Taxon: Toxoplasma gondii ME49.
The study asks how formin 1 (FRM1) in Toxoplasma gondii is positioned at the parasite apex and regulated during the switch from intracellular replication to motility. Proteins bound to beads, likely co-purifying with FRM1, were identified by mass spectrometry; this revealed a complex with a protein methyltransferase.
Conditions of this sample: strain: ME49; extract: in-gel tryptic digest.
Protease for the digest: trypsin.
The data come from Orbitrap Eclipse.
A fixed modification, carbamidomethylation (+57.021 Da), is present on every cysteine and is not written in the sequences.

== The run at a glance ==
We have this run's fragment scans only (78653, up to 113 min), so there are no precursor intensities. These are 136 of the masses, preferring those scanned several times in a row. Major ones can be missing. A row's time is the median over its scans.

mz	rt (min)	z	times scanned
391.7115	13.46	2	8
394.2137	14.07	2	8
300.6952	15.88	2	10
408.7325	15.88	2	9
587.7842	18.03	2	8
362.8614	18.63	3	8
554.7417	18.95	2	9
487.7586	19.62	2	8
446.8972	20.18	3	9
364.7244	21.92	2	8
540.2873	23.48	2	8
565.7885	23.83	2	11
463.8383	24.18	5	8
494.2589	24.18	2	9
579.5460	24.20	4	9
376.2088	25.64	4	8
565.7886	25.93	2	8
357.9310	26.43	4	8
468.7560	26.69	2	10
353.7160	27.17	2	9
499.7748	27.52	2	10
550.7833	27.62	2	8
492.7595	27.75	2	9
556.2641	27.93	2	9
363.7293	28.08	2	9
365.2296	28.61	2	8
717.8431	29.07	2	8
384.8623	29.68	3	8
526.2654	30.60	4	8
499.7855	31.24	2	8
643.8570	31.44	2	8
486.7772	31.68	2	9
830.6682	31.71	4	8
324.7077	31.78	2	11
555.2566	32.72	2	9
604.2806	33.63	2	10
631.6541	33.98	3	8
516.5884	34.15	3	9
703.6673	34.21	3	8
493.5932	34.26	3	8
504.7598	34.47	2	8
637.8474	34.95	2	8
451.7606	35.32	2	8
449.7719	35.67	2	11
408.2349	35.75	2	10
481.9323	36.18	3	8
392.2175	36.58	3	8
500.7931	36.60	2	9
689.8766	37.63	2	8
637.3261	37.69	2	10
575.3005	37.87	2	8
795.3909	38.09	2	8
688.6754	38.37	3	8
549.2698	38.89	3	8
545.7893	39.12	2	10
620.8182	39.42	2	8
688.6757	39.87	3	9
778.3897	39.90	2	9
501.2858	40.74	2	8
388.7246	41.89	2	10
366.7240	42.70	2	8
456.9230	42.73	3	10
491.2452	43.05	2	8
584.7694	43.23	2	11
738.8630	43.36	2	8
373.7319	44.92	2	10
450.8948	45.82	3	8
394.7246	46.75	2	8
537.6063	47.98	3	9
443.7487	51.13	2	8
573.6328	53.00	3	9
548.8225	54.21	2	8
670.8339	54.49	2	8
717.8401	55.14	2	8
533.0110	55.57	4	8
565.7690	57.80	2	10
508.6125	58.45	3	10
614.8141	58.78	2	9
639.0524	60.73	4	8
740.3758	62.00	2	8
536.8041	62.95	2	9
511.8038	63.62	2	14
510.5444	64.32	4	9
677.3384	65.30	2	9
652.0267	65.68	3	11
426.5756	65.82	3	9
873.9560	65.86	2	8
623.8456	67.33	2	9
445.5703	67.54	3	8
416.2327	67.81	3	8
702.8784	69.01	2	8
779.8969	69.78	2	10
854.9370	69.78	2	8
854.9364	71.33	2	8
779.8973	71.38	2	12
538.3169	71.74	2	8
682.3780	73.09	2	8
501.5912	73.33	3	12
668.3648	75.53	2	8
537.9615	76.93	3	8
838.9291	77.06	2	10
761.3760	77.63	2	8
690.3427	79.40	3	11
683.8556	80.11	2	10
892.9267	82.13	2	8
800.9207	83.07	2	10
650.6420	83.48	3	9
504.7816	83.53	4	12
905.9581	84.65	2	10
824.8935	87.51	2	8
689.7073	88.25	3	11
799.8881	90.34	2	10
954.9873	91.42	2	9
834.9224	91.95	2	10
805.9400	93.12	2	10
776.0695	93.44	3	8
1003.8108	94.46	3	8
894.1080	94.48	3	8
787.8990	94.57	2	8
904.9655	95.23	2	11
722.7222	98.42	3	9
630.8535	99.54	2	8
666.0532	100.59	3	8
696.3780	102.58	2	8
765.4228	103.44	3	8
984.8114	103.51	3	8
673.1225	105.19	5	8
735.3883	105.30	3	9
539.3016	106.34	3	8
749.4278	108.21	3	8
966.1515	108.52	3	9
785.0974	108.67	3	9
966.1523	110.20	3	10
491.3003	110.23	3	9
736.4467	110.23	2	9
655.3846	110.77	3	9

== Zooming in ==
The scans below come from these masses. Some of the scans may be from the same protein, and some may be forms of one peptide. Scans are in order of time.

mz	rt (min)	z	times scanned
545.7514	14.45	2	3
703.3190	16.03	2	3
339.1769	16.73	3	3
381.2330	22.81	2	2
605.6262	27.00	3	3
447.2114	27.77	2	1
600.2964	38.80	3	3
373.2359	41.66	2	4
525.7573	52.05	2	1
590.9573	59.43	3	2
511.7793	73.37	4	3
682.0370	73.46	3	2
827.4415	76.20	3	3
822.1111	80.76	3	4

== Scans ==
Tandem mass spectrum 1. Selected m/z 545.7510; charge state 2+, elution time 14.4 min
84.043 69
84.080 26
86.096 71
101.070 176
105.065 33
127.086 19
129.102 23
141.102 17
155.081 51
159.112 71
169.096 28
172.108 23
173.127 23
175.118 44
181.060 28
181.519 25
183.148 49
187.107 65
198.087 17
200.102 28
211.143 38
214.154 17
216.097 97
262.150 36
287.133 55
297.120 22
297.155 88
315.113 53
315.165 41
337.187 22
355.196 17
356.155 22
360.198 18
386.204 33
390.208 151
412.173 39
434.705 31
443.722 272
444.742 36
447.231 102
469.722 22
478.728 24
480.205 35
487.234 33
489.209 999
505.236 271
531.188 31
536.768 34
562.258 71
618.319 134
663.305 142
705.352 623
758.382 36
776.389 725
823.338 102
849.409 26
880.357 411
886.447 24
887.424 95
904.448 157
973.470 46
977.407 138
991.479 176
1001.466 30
Possible peptides:
* LPGCTDSGAGR: 0.99
From: Transport protein Sec24, putative (TGME49_277000, A0A125YZT1)
Fragment annotation:
489.21  y10++
880.36  y9
663.31  y7
977.41  y10
823.34  y8
447.23  y5
216.10  int SGA
562.26  y6
86.10  imm. L/I
315.11  int PGC
183.15  a2
175.12  y1
412.17  y8++
211.14  b2
480.21  y10-H2O++
531.19  int PGCTD
360.20  y4
198.09  int SGA-H2O

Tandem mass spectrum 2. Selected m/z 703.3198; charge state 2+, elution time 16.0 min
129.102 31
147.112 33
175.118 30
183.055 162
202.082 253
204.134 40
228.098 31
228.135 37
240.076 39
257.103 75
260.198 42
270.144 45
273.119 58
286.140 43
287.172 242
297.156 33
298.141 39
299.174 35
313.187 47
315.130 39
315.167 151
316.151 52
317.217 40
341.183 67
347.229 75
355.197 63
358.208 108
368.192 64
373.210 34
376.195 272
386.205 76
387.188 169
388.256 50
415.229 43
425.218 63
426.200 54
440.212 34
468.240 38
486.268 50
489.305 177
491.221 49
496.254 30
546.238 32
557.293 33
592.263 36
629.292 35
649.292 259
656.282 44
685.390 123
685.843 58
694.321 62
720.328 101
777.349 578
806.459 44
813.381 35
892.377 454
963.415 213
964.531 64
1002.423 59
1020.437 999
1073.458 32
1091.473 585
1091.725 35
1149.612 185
Possible peptides:
* SGGLAGADGAGTDGGSR: 0.99
From: Transport protein Sec24, putative (TGME49_277000, A0A125YZT1)
Fragment annotation:
1020.44  y12
1091.47  y13
777.35  y9
892.38  y10
376.20  y4
649.29  y7
202.08  b3
287.17  a4
963.42  y11
315.17  b4
358.21  a5
720.33  y8
386.21  b5
368.19  b5-H2O
425.22  b6-H2O
694.32  p-H2O++
1002.42  y12-H2O
491.22  y5
313.19  int LAGA
315.13  int AGAD
228.14  int GGL
629.29  b8
299.17  int GGLA
297.16  b4-H2O
546.24  y13++
1073.46  y13-H2O
496.25  b7-H2O
175.12  y1

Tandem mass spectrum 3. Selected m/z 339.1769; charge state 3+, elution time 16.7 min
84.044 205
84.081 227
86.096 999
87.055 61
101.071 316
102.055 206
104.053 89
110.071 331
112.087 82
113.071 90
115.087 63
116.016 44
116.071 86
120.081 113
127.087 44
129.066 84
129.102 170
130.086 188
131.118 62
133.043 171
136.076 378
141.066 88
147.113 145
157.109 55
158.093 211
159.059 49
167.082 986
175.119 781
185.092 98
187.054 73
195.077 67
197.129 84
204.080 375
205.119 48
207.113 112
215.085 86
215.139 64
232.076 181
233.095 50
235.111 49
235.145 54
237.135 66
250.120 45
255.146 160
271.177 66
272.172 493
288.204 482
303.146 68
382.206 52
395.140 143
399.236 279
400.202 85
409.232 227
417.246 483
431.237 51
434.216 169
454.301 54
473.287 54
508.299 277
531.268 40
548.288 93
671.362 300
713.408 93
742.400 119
Possible peptides:
* ICAYVHPR: 0.99
From: Transport protein Sec24, putative (TGME49_277000, A0A125YZT1)
Fragment annotation:
86.10  imm. L/I
175.12  y1
272.17  y2
136.08  imm. Y
110.07  imm. H
671.36  y5
508.30  y4
409.23  y3
158.09  y1-NH3
133.04  imm. C(cam)
255.15  y2-NH3
395.14  int CAY
742.40  y6
112.09  imm. R-NH3
157.11  y1-H2O
205.12  y3++

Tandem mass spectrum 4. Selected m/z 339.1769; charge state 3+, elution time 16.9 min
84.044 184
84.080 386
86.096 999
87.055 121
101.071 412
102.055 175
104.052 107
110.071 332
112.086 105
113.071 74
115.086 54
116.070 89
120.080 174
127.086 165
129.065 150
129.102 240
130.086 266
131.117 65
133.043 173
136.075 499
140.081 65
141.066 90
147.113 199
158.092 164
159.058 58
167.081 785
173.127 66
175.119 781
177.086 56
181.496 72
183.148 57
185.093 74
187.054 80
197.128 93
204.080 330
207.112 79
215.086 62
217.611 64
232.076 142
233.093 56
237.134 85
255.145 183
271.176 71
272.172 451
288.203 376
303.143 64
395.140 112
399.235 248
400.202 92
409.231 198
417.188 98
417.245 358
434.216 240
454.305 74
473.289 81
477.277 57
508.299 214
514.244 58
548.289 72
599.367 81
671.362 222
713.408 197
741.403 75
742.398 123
The same precursor as scan 3 and at about the same time. The peaks in common include scan 3's y1, y2, y3, y4, y5 and y6.
Possible peptides:
* ICAYVHPR: 0.99
From: Transport protein Sec24, putative (TGME49_277000, A0A125YZT1)
Fragment annotation:
86.10  imm. L/I
175.12  y1
136.08  imm. Y
272.17  y2
110.07  imm. H
671.36  y5
508.30  y4
409.23  y3
255.15  y2-NH3
133.04  imm. C(cam)
158.09  y1-NH3
742.40  y6
395.14  int CAY
112.09  imm. R-NH3

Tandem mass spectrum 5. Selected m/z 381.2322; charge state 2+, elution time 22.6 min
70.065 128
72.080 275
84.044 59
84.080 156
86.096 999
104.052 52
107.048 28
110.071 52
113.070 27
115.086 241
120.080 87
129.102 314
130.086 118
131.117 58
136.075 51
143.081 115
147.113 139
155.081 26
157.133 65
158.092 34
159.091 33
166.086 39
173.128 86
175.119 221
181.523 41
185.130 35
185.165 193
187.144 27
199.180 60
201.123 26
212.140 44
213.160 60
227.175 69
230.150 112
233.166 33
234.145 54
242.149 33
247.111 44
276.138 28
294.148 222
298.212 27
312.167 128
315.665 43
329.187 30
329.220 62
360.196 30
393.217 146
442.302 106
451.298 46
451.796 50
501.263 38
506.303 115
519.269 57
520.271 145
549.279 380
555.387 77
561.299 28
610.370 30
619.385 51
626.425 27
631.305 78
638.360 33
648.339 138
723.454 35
Possible peptides:
* AALLVM[Oxidation]K: 0.99
From: Transport protein Sec24, putative (TGME49_277000, A0A125YZT1)
Fragment annotation:
86.10  imm. L/I
129.10  y1-H2O
72.08  imm. V
115.09  a2
294.15  y2
84.08  imm. K-NH3
393.22  y3
147.11  y1
130.09  y1-NH3
143.08  b2
506.30  y4
230.15  y2-CH4SO
442.30  y4-CH4SO
555.39  y5-CH4SO
329.22  y3-CH4SO
104.05  imm. M
619.39  y5
360.20  int LVM[Oxidation]
276.14  y2-H2O
626.43  y6-CH4SO
298.21  int ALL

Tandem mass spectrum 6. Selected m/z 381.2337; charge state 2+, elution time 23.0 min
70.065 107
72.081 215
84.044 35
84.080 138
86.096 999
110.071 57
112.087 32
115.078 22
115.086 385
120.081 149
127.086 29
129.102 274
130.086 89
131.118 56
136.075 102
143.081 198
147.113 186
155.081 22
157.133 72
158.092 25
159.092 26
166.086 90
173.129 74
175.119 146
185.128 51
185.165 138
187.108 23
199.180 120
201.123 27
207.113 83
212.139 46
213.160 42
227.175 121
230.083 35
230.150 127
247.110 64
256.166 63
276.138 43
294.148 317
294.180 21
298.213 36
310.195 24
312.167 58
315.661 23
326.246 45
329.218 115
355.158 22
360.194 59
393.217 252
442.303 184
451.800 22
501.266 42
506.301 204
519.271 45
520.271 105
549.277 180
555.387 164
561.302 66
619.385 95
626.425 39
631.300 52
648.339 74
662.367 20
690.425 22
Same precursor as scan 5 and at about the same time. The peaks in common include scan 5's b2, y1, y2, y3, y4 and y5.
Possible peptides:
* AALLVM[Oxidation]K: 0.99
From: Transport protein Sec24, putative (TGME49_277000, A0A125YZT1)
Fragment annotation:
86.10  imm. L/I
115.09  a2
294.15  y2
129.10  y1-H2O
393.22  y3
72.08  imm. V
506.30  y4
143.08  b2
147.11  y1
442.30  y4-CH4SO
555.39  y5-CH4SO
185.17  int LV-CO
84.08  imm. K-NH3
230.15  y2-CH4SO
227.18  int LL
199.18  int LL-CO
329.22  y3-CH4SO
619.39  y5
130.09  y1-NH3
157.13  int AL-CO
247.11  int VM[Oxidation]
256.17  b3
360.19  int LVM[Oxidation]
185.13  int AL
326.25  int LLV
276.14  y2-H2O
213.16  int LV
626.43  y6-CH4SO
298.21  int ALL
310.20  y5++
690.43  y6

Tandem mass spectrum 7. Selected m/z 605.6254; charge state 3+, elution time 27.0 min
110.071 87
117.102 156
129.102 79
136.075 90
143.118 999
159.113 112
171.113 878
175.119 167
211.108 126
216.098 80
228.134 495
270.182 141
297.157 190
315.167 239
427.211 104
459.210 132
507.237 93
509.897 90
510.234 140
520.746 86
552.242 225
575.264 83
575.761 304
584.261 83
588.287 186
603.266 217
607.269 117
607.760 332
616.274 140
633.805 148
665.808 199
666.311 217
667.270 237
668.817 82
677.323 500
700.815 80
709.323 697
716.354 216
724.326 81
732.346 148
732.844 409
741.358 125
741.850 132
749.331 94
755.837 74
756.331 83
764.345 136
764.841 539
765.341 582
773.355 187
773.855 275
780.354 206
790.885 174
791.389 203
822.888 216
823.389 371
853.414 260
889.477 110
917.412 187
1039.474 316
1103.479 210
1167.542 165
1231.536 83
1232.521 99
Possible peptides:
* AVVQSVQGEHLCNAM[Oxidation]R: 0.99
From: Transport protein Sec24, putative (TGME49_277000, A0A125YZT1)
Fragment annotation:
143.12  a2
171.11  b2
709.32  y12++
765.34  y13-NH3++ 13C
764.84  y13-NH3++
677.32  y12-CH4SO++
228.13  int VQ
823.39  y14++ 13C
607.76  y10-NH3++
1039.47  y9-CH4SO
773.86  y13++ 13C
853.41  y7-CH4SO
315.17  int VQS
667.27  y5
552.24  y9++
603.27  y5-CH4SO
666.31  y11++ 13C
822.89  y14++
716.35  y6-CH4SO
1103.48  y9
780.35  y6
791.39  y14-CH4SO++ 13C
665.81  y11++
297.16  int VQS-H2O
773.36  y13++
917.41  y7
790.89  y14-CH4SO++
175.12  y1
1167.54  y10-CH4SO
633.81  y11-CH4SO++
270.18  b3
616.27  y10++
764.35  y13-H2O++
459.21  y7++
741.36  y13-CH4SO++
607.27  y10-H2O++
427.21  y7-CH4SO++
507.24  y4
110.07  imm. H
1231.54  y10
700.82  y12-NH3++
216.10  int QS

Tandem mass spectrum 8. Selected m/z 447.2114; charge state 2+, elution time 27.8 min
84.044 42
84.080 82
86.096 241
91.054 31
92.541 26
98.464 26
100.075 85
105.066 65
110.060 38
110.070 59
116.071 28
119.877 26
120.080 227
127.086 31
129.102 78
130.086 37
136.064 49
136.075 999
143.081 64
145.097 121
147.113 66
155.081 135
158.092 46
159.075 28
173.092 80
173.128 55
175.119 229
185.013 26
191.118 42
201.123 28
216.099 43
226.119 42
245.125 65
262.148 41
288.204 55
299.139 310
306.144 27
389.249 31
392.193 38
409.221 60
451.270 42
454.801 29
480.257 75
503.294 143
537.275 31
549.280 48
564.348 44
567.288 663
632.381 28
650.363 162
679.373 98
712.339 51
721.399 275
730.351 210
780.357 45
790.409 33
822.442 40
Possible peptides:
* YYSAFSR: 0.99
From: Transport protein Sec24, putative (TGME49_277000, A0A125YZT1)
Fragment annotation:
136.08  imm. Y
567.29  y5
299.14  a2
175.12  y1
120.08  imm. F
730.35  y6
480.26  y4
245.13  y2-NH3
409.22  y3
712.34  y6-H2O
549.28  y5-H2O
158.09  y1-NH3
262.15  y2
392.19  y3-NH3
159.08  int SA
306.14  int SAF
Apparently also in the isolation window: ATAFNTLR [z=2] - b2 173.09, y2 288.20, y3 389.25, y4 503.29, y5 650.36, y6 721.40, y7 822.44

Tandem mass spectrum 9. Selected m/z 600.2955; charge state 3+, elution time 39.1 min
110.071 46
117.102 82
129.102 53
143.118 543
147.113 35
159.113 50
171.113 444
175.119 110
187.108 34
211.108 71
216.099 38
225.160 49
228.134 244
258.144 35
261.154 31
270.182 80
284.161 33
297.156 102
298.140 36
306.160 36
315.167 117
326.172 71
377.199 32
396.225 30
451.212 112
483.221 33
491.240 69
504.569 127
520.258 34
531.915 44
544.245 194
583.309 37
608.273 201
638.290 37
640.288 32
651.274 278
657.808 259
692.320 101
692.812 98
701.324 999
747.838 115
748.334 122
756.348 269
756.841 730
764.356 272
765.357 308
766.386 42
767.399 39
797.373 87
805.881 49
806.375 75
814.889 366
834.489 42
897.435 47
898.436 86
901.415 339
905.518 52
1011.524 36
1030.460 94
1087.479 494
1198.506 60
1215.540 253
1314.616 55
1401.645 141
Compared with scan 7, the neutral mass is about 15.99 Da lighter. Shared peaks include that scan's b2, b3 and y1. Shifted by that mass, divided by the ion's charge: scan 7's y4 to 491.24, y5 to 651.27, y6 to 764.36, y7 to 901.42, y7++ to 451.21.
Possible peptides:
* AVVQSVQGEHLCNAMR: 0.99
From: Transport protein Sec24, putative (TGME49_277000, A0A125YZT1)
Fragment annotation:
701.32  y12++
756.84  y13-NH3++
143.12  a2
1087.48  y9
171.11  b2
814.89  y14++
901.42  y7
765.36  y13++
651.27  y5
764.36  y6
756.35  y13-H2O++
657.81  y11++
1215.54  y10
228.13  int VQ
608.27  y10++
544.25  y9++
1401.65  y12
315.17  int VQS
451.21  y7++
175.12  y1
297.16  int VQS-H2O
692.32  y12-H2O++
692.81  y12-NH3++
1030.46  y8
270.18  b3
806.38  y14-NH3++
491.24  y4
1198.51  y10-NH3
1314.62  y11
159.11  int SV-CO
805.88  y14-H2O++
110.07  imm. H
216.10  int QS
306.16  y2
187.11  int SV
377.20  y3

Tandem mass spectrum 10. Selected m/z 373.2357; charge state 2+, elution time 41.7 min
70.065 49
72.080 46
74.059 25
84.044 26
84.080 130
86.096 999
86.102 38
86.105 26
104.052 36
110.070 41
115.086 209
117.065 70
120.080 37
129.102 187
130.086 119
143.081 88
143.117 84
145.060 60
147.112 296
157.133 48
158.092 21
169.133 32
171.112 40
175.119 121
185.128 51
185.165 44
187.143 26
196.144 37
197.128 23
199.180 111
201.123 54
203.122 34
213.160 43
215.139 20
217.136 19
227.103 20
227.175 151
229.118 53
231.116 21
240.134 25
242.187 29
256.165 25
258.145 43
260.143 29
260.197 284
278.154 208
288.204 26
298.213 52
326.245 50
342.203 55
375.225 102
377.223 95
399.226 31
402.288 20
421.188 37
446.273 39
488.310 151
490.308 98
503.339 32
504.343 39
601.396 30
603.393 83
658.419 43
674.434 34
Relative to scan 5, this peptide measures about 15.99 Da lighter. The peaks in common include scan 5's b2 and y1. Shifted by that mass: scan 5's y2 to 278.15, y3 to 377.22, y4 to 490.31, y5 to 603.39.
Possible peptides:
* AALLVMK: 0.99
From: Transport protein Sec24, putative (TGME49_277000, A0A125YZT1)
Fragment annotation:
86.10  imm. L/I
147.11  y1
115.09  a2
278.15  y2
129.10  y1-H2O
227.18  int LL
84.08  imm. K-NH3
130.09  y1-NH3
199.18  int LL-CO
490.31  y4
377.22  y3
143.08  b2
603.39  y5
298.21  int ALL
185.13  int AL
326.25  int LLV
157.13  int AL-CO
72.08  imm. V
185.17  int LV-CO
213.16  int LV
104.05  imm. M
674.43  y6
203.12  int VM-CO
260.14  y2-H2O
256.17  b3
231.12  int VM

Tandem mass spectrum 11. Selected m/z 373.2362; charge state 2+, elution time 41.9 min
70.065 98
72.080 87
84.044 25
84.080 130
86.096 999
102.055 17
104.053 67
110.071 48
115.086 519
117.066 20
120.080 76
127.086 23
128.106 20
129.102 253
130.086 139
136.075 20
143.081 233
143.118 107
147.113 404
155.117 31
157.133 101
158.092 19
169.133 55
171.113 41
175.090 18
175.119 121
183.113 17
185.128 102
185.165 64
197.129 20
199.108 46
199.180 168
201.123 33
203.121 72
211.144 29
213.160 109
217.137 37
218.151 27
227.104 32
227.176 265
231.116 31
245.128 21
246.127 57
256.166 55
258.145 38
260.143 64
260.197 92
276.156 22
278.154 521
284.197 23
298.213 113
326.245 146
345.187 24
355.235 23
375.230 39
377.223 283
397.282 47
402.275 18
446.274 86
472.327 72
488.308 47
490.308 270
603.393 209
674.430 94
Same precursor as scan 10 and at about the same time. The peaks in common include scan 10's b2, b3, y1, y2, y3, y4, y5 and y6.
Possible peptides:
* AALLVMK: 0.99
From: Transport protein Sec24, putative (TGME49_277000, A0A125YZT1)
Fragment annotation:
86.10  imm. L/I
278.15  y2
115.09  a2
147.11  y1
377.22  y3
490.31  y4
227.18  int LL
129.10  y1-H2O
143.08  b2
603.39  y5
199.18  int LL-CO
326.25  int LLV
130.09  y1-NH3
84.08  imm. K-NH3
298.21  int ALL
213.16  int LV
185.13  int AL
157.13  int AL-CO
674.43  y6
72.08  imm. V
203.12  int VM-CO
104.05  imm. M
185.17  int LV-CO
260.14  y2-H2O
256.17  b3
397.28  int ALLV
231.12  int VM

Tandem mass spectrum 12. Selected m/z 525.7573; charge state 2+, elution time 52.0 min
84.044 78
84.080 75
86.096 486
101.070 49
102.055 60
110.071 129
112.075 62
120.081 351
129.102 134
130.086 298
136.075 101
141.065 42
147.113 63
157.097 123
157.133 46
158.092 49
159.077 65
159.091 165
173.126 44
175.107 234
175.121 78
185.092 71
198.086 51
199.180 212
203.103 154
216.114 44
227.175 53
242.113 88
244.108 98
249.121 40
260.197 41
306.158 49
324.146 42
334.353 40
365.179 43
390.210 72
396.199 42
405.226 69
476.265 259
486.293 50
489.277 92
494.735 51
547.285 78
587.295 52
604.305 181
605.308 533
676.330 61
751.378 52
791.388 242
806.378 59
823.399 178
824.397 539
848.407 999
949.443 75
Possible peptides:
* TTGWEAVMR: 0.99
From: Transport protein Sec24, putative (TGME49_277000, A0A125YZT1)
Fragment annotation:
848.41  y7
605.31  y5
476.27  y4
791.39  y6
175.11  a2
159.09  imm. W
203.10  b2
244.11  int GW
242.11  b3-H2O
175.12  y1
84.04  imm. E-H2O
949.44  y8
185.09  b2-H2O
405.23  y3
159.08  int TG
102.06  imm. E
587.30  y5-H2O
158.09  y1-NH3
306.16  y2
216.11  int GW-CO
141.07  int TG-H2O
396.20  y6++

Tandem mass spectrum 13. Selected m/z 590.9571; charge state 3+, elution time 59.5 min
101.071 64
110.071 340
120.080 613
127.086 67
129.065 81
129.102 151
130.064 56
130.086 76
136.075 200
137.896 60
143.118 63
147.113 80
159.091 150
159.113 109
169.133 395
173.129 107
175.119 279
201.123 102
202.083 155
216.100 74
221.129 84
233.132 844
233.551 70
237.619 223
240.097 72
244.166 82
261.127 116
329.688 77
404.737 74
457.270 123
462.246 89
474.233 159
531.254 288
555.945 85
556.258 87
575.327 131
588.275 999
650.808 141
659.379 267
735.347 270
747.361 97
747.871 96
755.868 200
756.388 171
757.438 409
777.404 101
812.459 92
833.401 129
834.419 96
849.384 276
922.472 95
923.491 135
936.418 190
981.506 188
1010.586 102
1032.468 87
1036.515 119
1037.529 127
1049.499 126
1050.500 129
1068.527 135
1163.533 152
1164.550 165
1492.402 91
Possible peptides:
* M[Oxidation]LPLHNLSNFGGPSDR: 0.99
From: Transport protein Sec24, putative (TGME49_277000, A0A125YZT1)
Fragment annotation:
588.28  y6
233.13  a2
120.08  imm. F
110.07  imm. H
531.25  y5
175.12  y1
849.38  y8
735.35  y7
237.62  y4++
755.87  y14++
936.42  y9
474.23  y4
202.08  int SN
1163.53  y11
650.81  y12++
575.33  int PLHNL
1050.50  y10 13C
1049.50  y10
1036.52  b9
261.13  b2
173.13  int LS-CO
201.12  int LS
747.36  y14-NH3++
922.47  b8
462.25  int PLHN
1032.47  y10-NH3

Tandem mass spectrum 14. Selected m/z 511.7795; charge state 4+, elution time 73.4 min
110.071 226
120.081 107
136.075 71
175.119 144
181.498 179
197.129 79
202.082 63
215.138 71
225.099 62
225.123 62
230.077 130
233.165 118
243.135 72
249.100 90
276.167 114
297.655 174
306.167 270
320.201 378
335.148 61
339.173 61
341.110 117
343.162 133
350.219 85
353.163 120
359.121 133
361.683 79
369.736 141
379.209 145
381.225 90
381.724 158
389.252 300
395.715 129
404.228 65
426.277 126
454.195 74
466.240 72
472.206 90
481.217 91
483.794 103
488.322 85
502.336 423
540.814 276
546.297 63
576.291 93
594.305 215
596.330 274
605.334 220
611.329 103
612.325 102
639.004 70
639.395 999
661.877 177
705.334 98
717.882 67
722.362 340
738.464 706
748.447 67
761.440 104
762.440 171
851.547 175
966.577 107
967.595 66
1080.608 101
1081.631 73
Possible peptides:
* LQHSQQLENDIVHIITR: 0.99
From: Transport protein Sec24, putative (TGME49_277000, A0A125YZT1)
Fragment annotation:
639.40  y5
738.46  y6
502.34  y4
320.20  y5++
722.36  b6
389.25  y3
540.81  y9++
596.33  y10-H2O++
110.07  imm. H
605.33  y10++
594.31  b5
661.88  y11++
851.55  y7
297.66  b5++
379.21  b3
175.12  y1
369.74  y6++
343.16  int NDI
359.12  int END
230.08  int ND
426.28  y7++
341.11  int END-H2O
276.17  y2
966.58  y8
483.79  y8++
1080.61  y9
705.33  b6-NH3
576.29  b5-H2O
481.22  int QHSQ
472.21  int LEND
350.22  int IVH
361.68  b6++
197.13  int IT-H2O
243.14  int LE
466.24  b4
215.14  int IT
202.08  int ND-CO
225.10  int HS
225.12  b2-NH3

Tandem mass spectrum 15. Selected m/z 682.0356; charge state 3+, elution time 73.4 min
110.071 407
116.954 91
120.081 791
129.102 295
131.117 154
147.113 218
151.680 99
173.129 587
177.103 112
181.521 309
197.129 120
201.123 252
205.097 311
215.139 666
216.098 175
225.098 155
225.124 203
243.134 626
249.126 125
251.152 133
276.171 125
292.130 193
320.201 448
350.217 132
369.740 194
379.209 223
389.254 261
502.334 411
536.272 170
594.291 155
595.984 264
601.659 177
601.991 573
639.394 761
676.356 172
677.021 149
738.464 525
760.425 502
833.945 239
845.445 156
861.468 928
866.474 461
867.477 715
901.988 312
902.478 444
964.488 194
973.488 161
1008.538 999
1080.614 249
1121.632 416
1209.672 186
Same neutral mass as scan 14, at another charge and at about the same time. Recurring here: scan 14's y2, y3, y4, y5, y5++, y6, y6++ and y9.
Possible peptides:
* LQHSQQLENDIVHIITR: 0.99
From: Transport protein Sec24, putative (TGME49_277000, A0A125YZT1)
Fragment annotation:
639.39  y5
738.46  y6
320.20  y5++
502.33  y4
110.07  imm. H
901.99  y15++
389.25  y3
1080.61  y9
379.21  b3
225.12  b2-NH3
369.74  y6++
964.49  b8
1209.67  y10
601.66  y15+++
676.36  p-NH3+++
594.29  b5
350.22  int IVH
276.17  y2

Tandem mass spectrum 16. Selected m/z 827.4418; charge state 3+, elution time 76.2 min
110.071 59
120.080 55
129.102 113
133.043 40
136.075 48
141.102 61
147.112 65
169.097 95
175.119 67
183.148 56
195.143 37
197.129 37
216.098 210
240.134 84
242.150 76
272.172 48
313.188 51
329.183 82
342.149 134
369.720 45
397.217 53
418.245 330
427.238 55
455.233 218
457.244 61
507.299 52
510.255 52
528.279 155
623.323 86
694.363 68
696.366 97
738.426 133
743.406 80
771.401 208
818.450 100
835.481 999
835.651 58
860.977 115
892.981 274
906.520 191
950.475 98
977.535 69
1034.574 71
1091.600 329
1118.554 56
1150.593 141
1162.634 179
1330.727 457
Possible peptides:
* SQLQAPAPPM[Oxidation]IPAAGGAAPPLQQPR: 0.99
From: Transport protein Sec24, putative (TGME49_277000, A0A125YZT1)
Fragment annotation:
835.48  y7
1330.73  y14
418.25  y7++
1091.60  y11
892.98  y18++
455.23  int PPM[Oxidation]I
216.10  b2
906.52  y8
1162.63  y12
528.28  b5
1150.59  b11
342.15  int PPM[Oxidation]
738.43  y6
860.98  y18-CH4SO++
818.45  y7-NH3
696.37  b7
169.10  int AP
623.32  int PAPPM[Oxidation]I
240.13  int APA
329.18  b3
242.15  int QL
1034.57  y10
175.12  y1
141.10  int AP-CO
457.24  b4
313.19  int LQA
272.17  y2
369.72  y6++

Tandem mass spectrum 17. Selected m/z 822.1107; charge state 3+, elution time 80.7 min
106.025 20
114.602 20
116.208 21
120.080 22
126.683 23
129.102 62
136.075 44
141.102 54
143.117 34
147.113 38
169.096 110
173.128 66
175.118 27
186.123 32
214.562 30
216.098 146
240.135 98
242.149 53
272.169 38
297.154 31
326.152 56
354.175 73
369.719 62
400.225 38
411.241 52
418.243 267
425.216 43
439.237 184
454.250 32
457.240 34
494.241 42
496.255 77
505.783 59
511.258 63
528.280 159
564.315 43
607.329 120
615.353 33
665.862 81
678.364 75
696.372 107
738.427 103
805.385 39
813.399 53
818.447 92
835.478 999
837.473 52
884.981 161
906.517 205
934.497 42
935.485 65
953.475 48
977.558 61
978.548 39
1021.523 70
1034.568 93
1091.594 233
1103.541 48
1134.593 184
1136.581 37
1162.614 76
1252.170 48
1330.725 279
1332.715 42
Compared with scan 16, the neutral mass is about 15.99 Da lighter. Recurring here: scan 16's y6++, y7, y7++, y8, y10, y11, y12 and y14. Moved by the same mass, divided by the ion's charge: scan 16's b11 to 1134.59, y18++ to 884.98.
Possible peptides:
* SQLQAPAPPMIPAAGGAAPPLQQPR: 0.99
From: Transport protein Sec24, putative (TGME49_277000, A0A125YZT1)
Fragment annotation:
835.48  y7
1330.73  y14
418.24  y7++
1091.59  y11
906.52  y8
439.24  b4-H2O
1134.59  b11
884.98  y18++
528.28  b5
216.10  b2
607.33  b6-H2O
169.10  int AP
696.37  b7
738.43  y6
240.14  int APA
1034.57  y10
818.45  y7-NH3
665.86  y14++
1162.61  y12
678.36  b7-H2O
354.18  int QQP
1021.52  b10
511.26  b5-NH3
369.72  y6++
977.56  y9
326.15  int PPM
141.10  int AP-CO
242.15  int QL
564.32  int PPLQQ
425.22  int PAAGGA
494.24  int PAPPM
272.17  y2
400.23  y3
457.24  b4
297.15  int QAP
175.12  y1

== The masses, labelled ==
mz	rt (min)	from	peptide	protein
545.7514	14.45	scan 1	LPGCTDSGAGR	Transport protein Sec24, putative (A0A125YZT1)
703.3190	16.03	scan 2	SGGLAGADGAGTDGGSR	Transport protein Sec24, putative (A0A125YZT1)
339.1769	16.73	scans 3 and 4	ICAYVHPR	Transport protein Sec24, putative (A0A125YZT1)
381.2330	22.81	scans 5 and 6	AALLVM[Oxidation]K	Transport protein Sec24, putative (A0A125YZT1)
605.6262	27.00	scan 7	AVVQSVQGEHLCNAM[Oxidation]R	Transport protein Sec24, putative (A0A125YZT1)
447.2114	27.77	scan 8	YYSAFSR	Transport protein Sec24, putative (A0A125YZT1)
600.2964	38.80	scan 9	AVVQSVQGEHLCNAMR	Transport protein Sec24, putative (A0A125YZT1)
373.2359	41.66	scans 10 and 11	AALLVMK	Transport protein Sec24, putative (A0A125YZT1)
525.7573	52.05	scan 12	TTGWEAVMR	Transport protein Sec24, putative (A0A125YZT1)
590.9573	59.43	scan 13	M[Oxidation]LPLHNLSNFGGPSDR	Transport protein Sec24, putative (A0A125YZT1)
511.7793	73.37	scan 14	LQHSQQLENDIVHIITR	Transport protein Sec24, putative (A0A125YZT1)
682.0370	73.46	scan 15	LQHSQQLENDIVHIITR	Transport protein Sec24, putative (A0A125YZT1)
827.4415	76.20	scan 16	SQLQAPAPPM[Oxidation]IPAAGGAAPPLQQPR	Transport protein Sec24, putative (A0A125YZT1)
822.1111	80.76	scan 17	SQLQAPAPPMIPAAGGAAPPLQQPR	Transport protein Sec24, putative (A0A125YZT1)

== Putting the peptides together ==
- Scans 1, 2, 3, 4, 5, 6, 7, 8, 9, 10, 11, 12, 13, 14, 15, 16 and 17: 10 peptides of Transport protein Sec24, putative (TGME49_277000, A0A125YZT1). These scans cover residues 340-350, 439-445, 469-485, 575-607, 832-855, 937-952 and 993-1017 of its 1019 residues.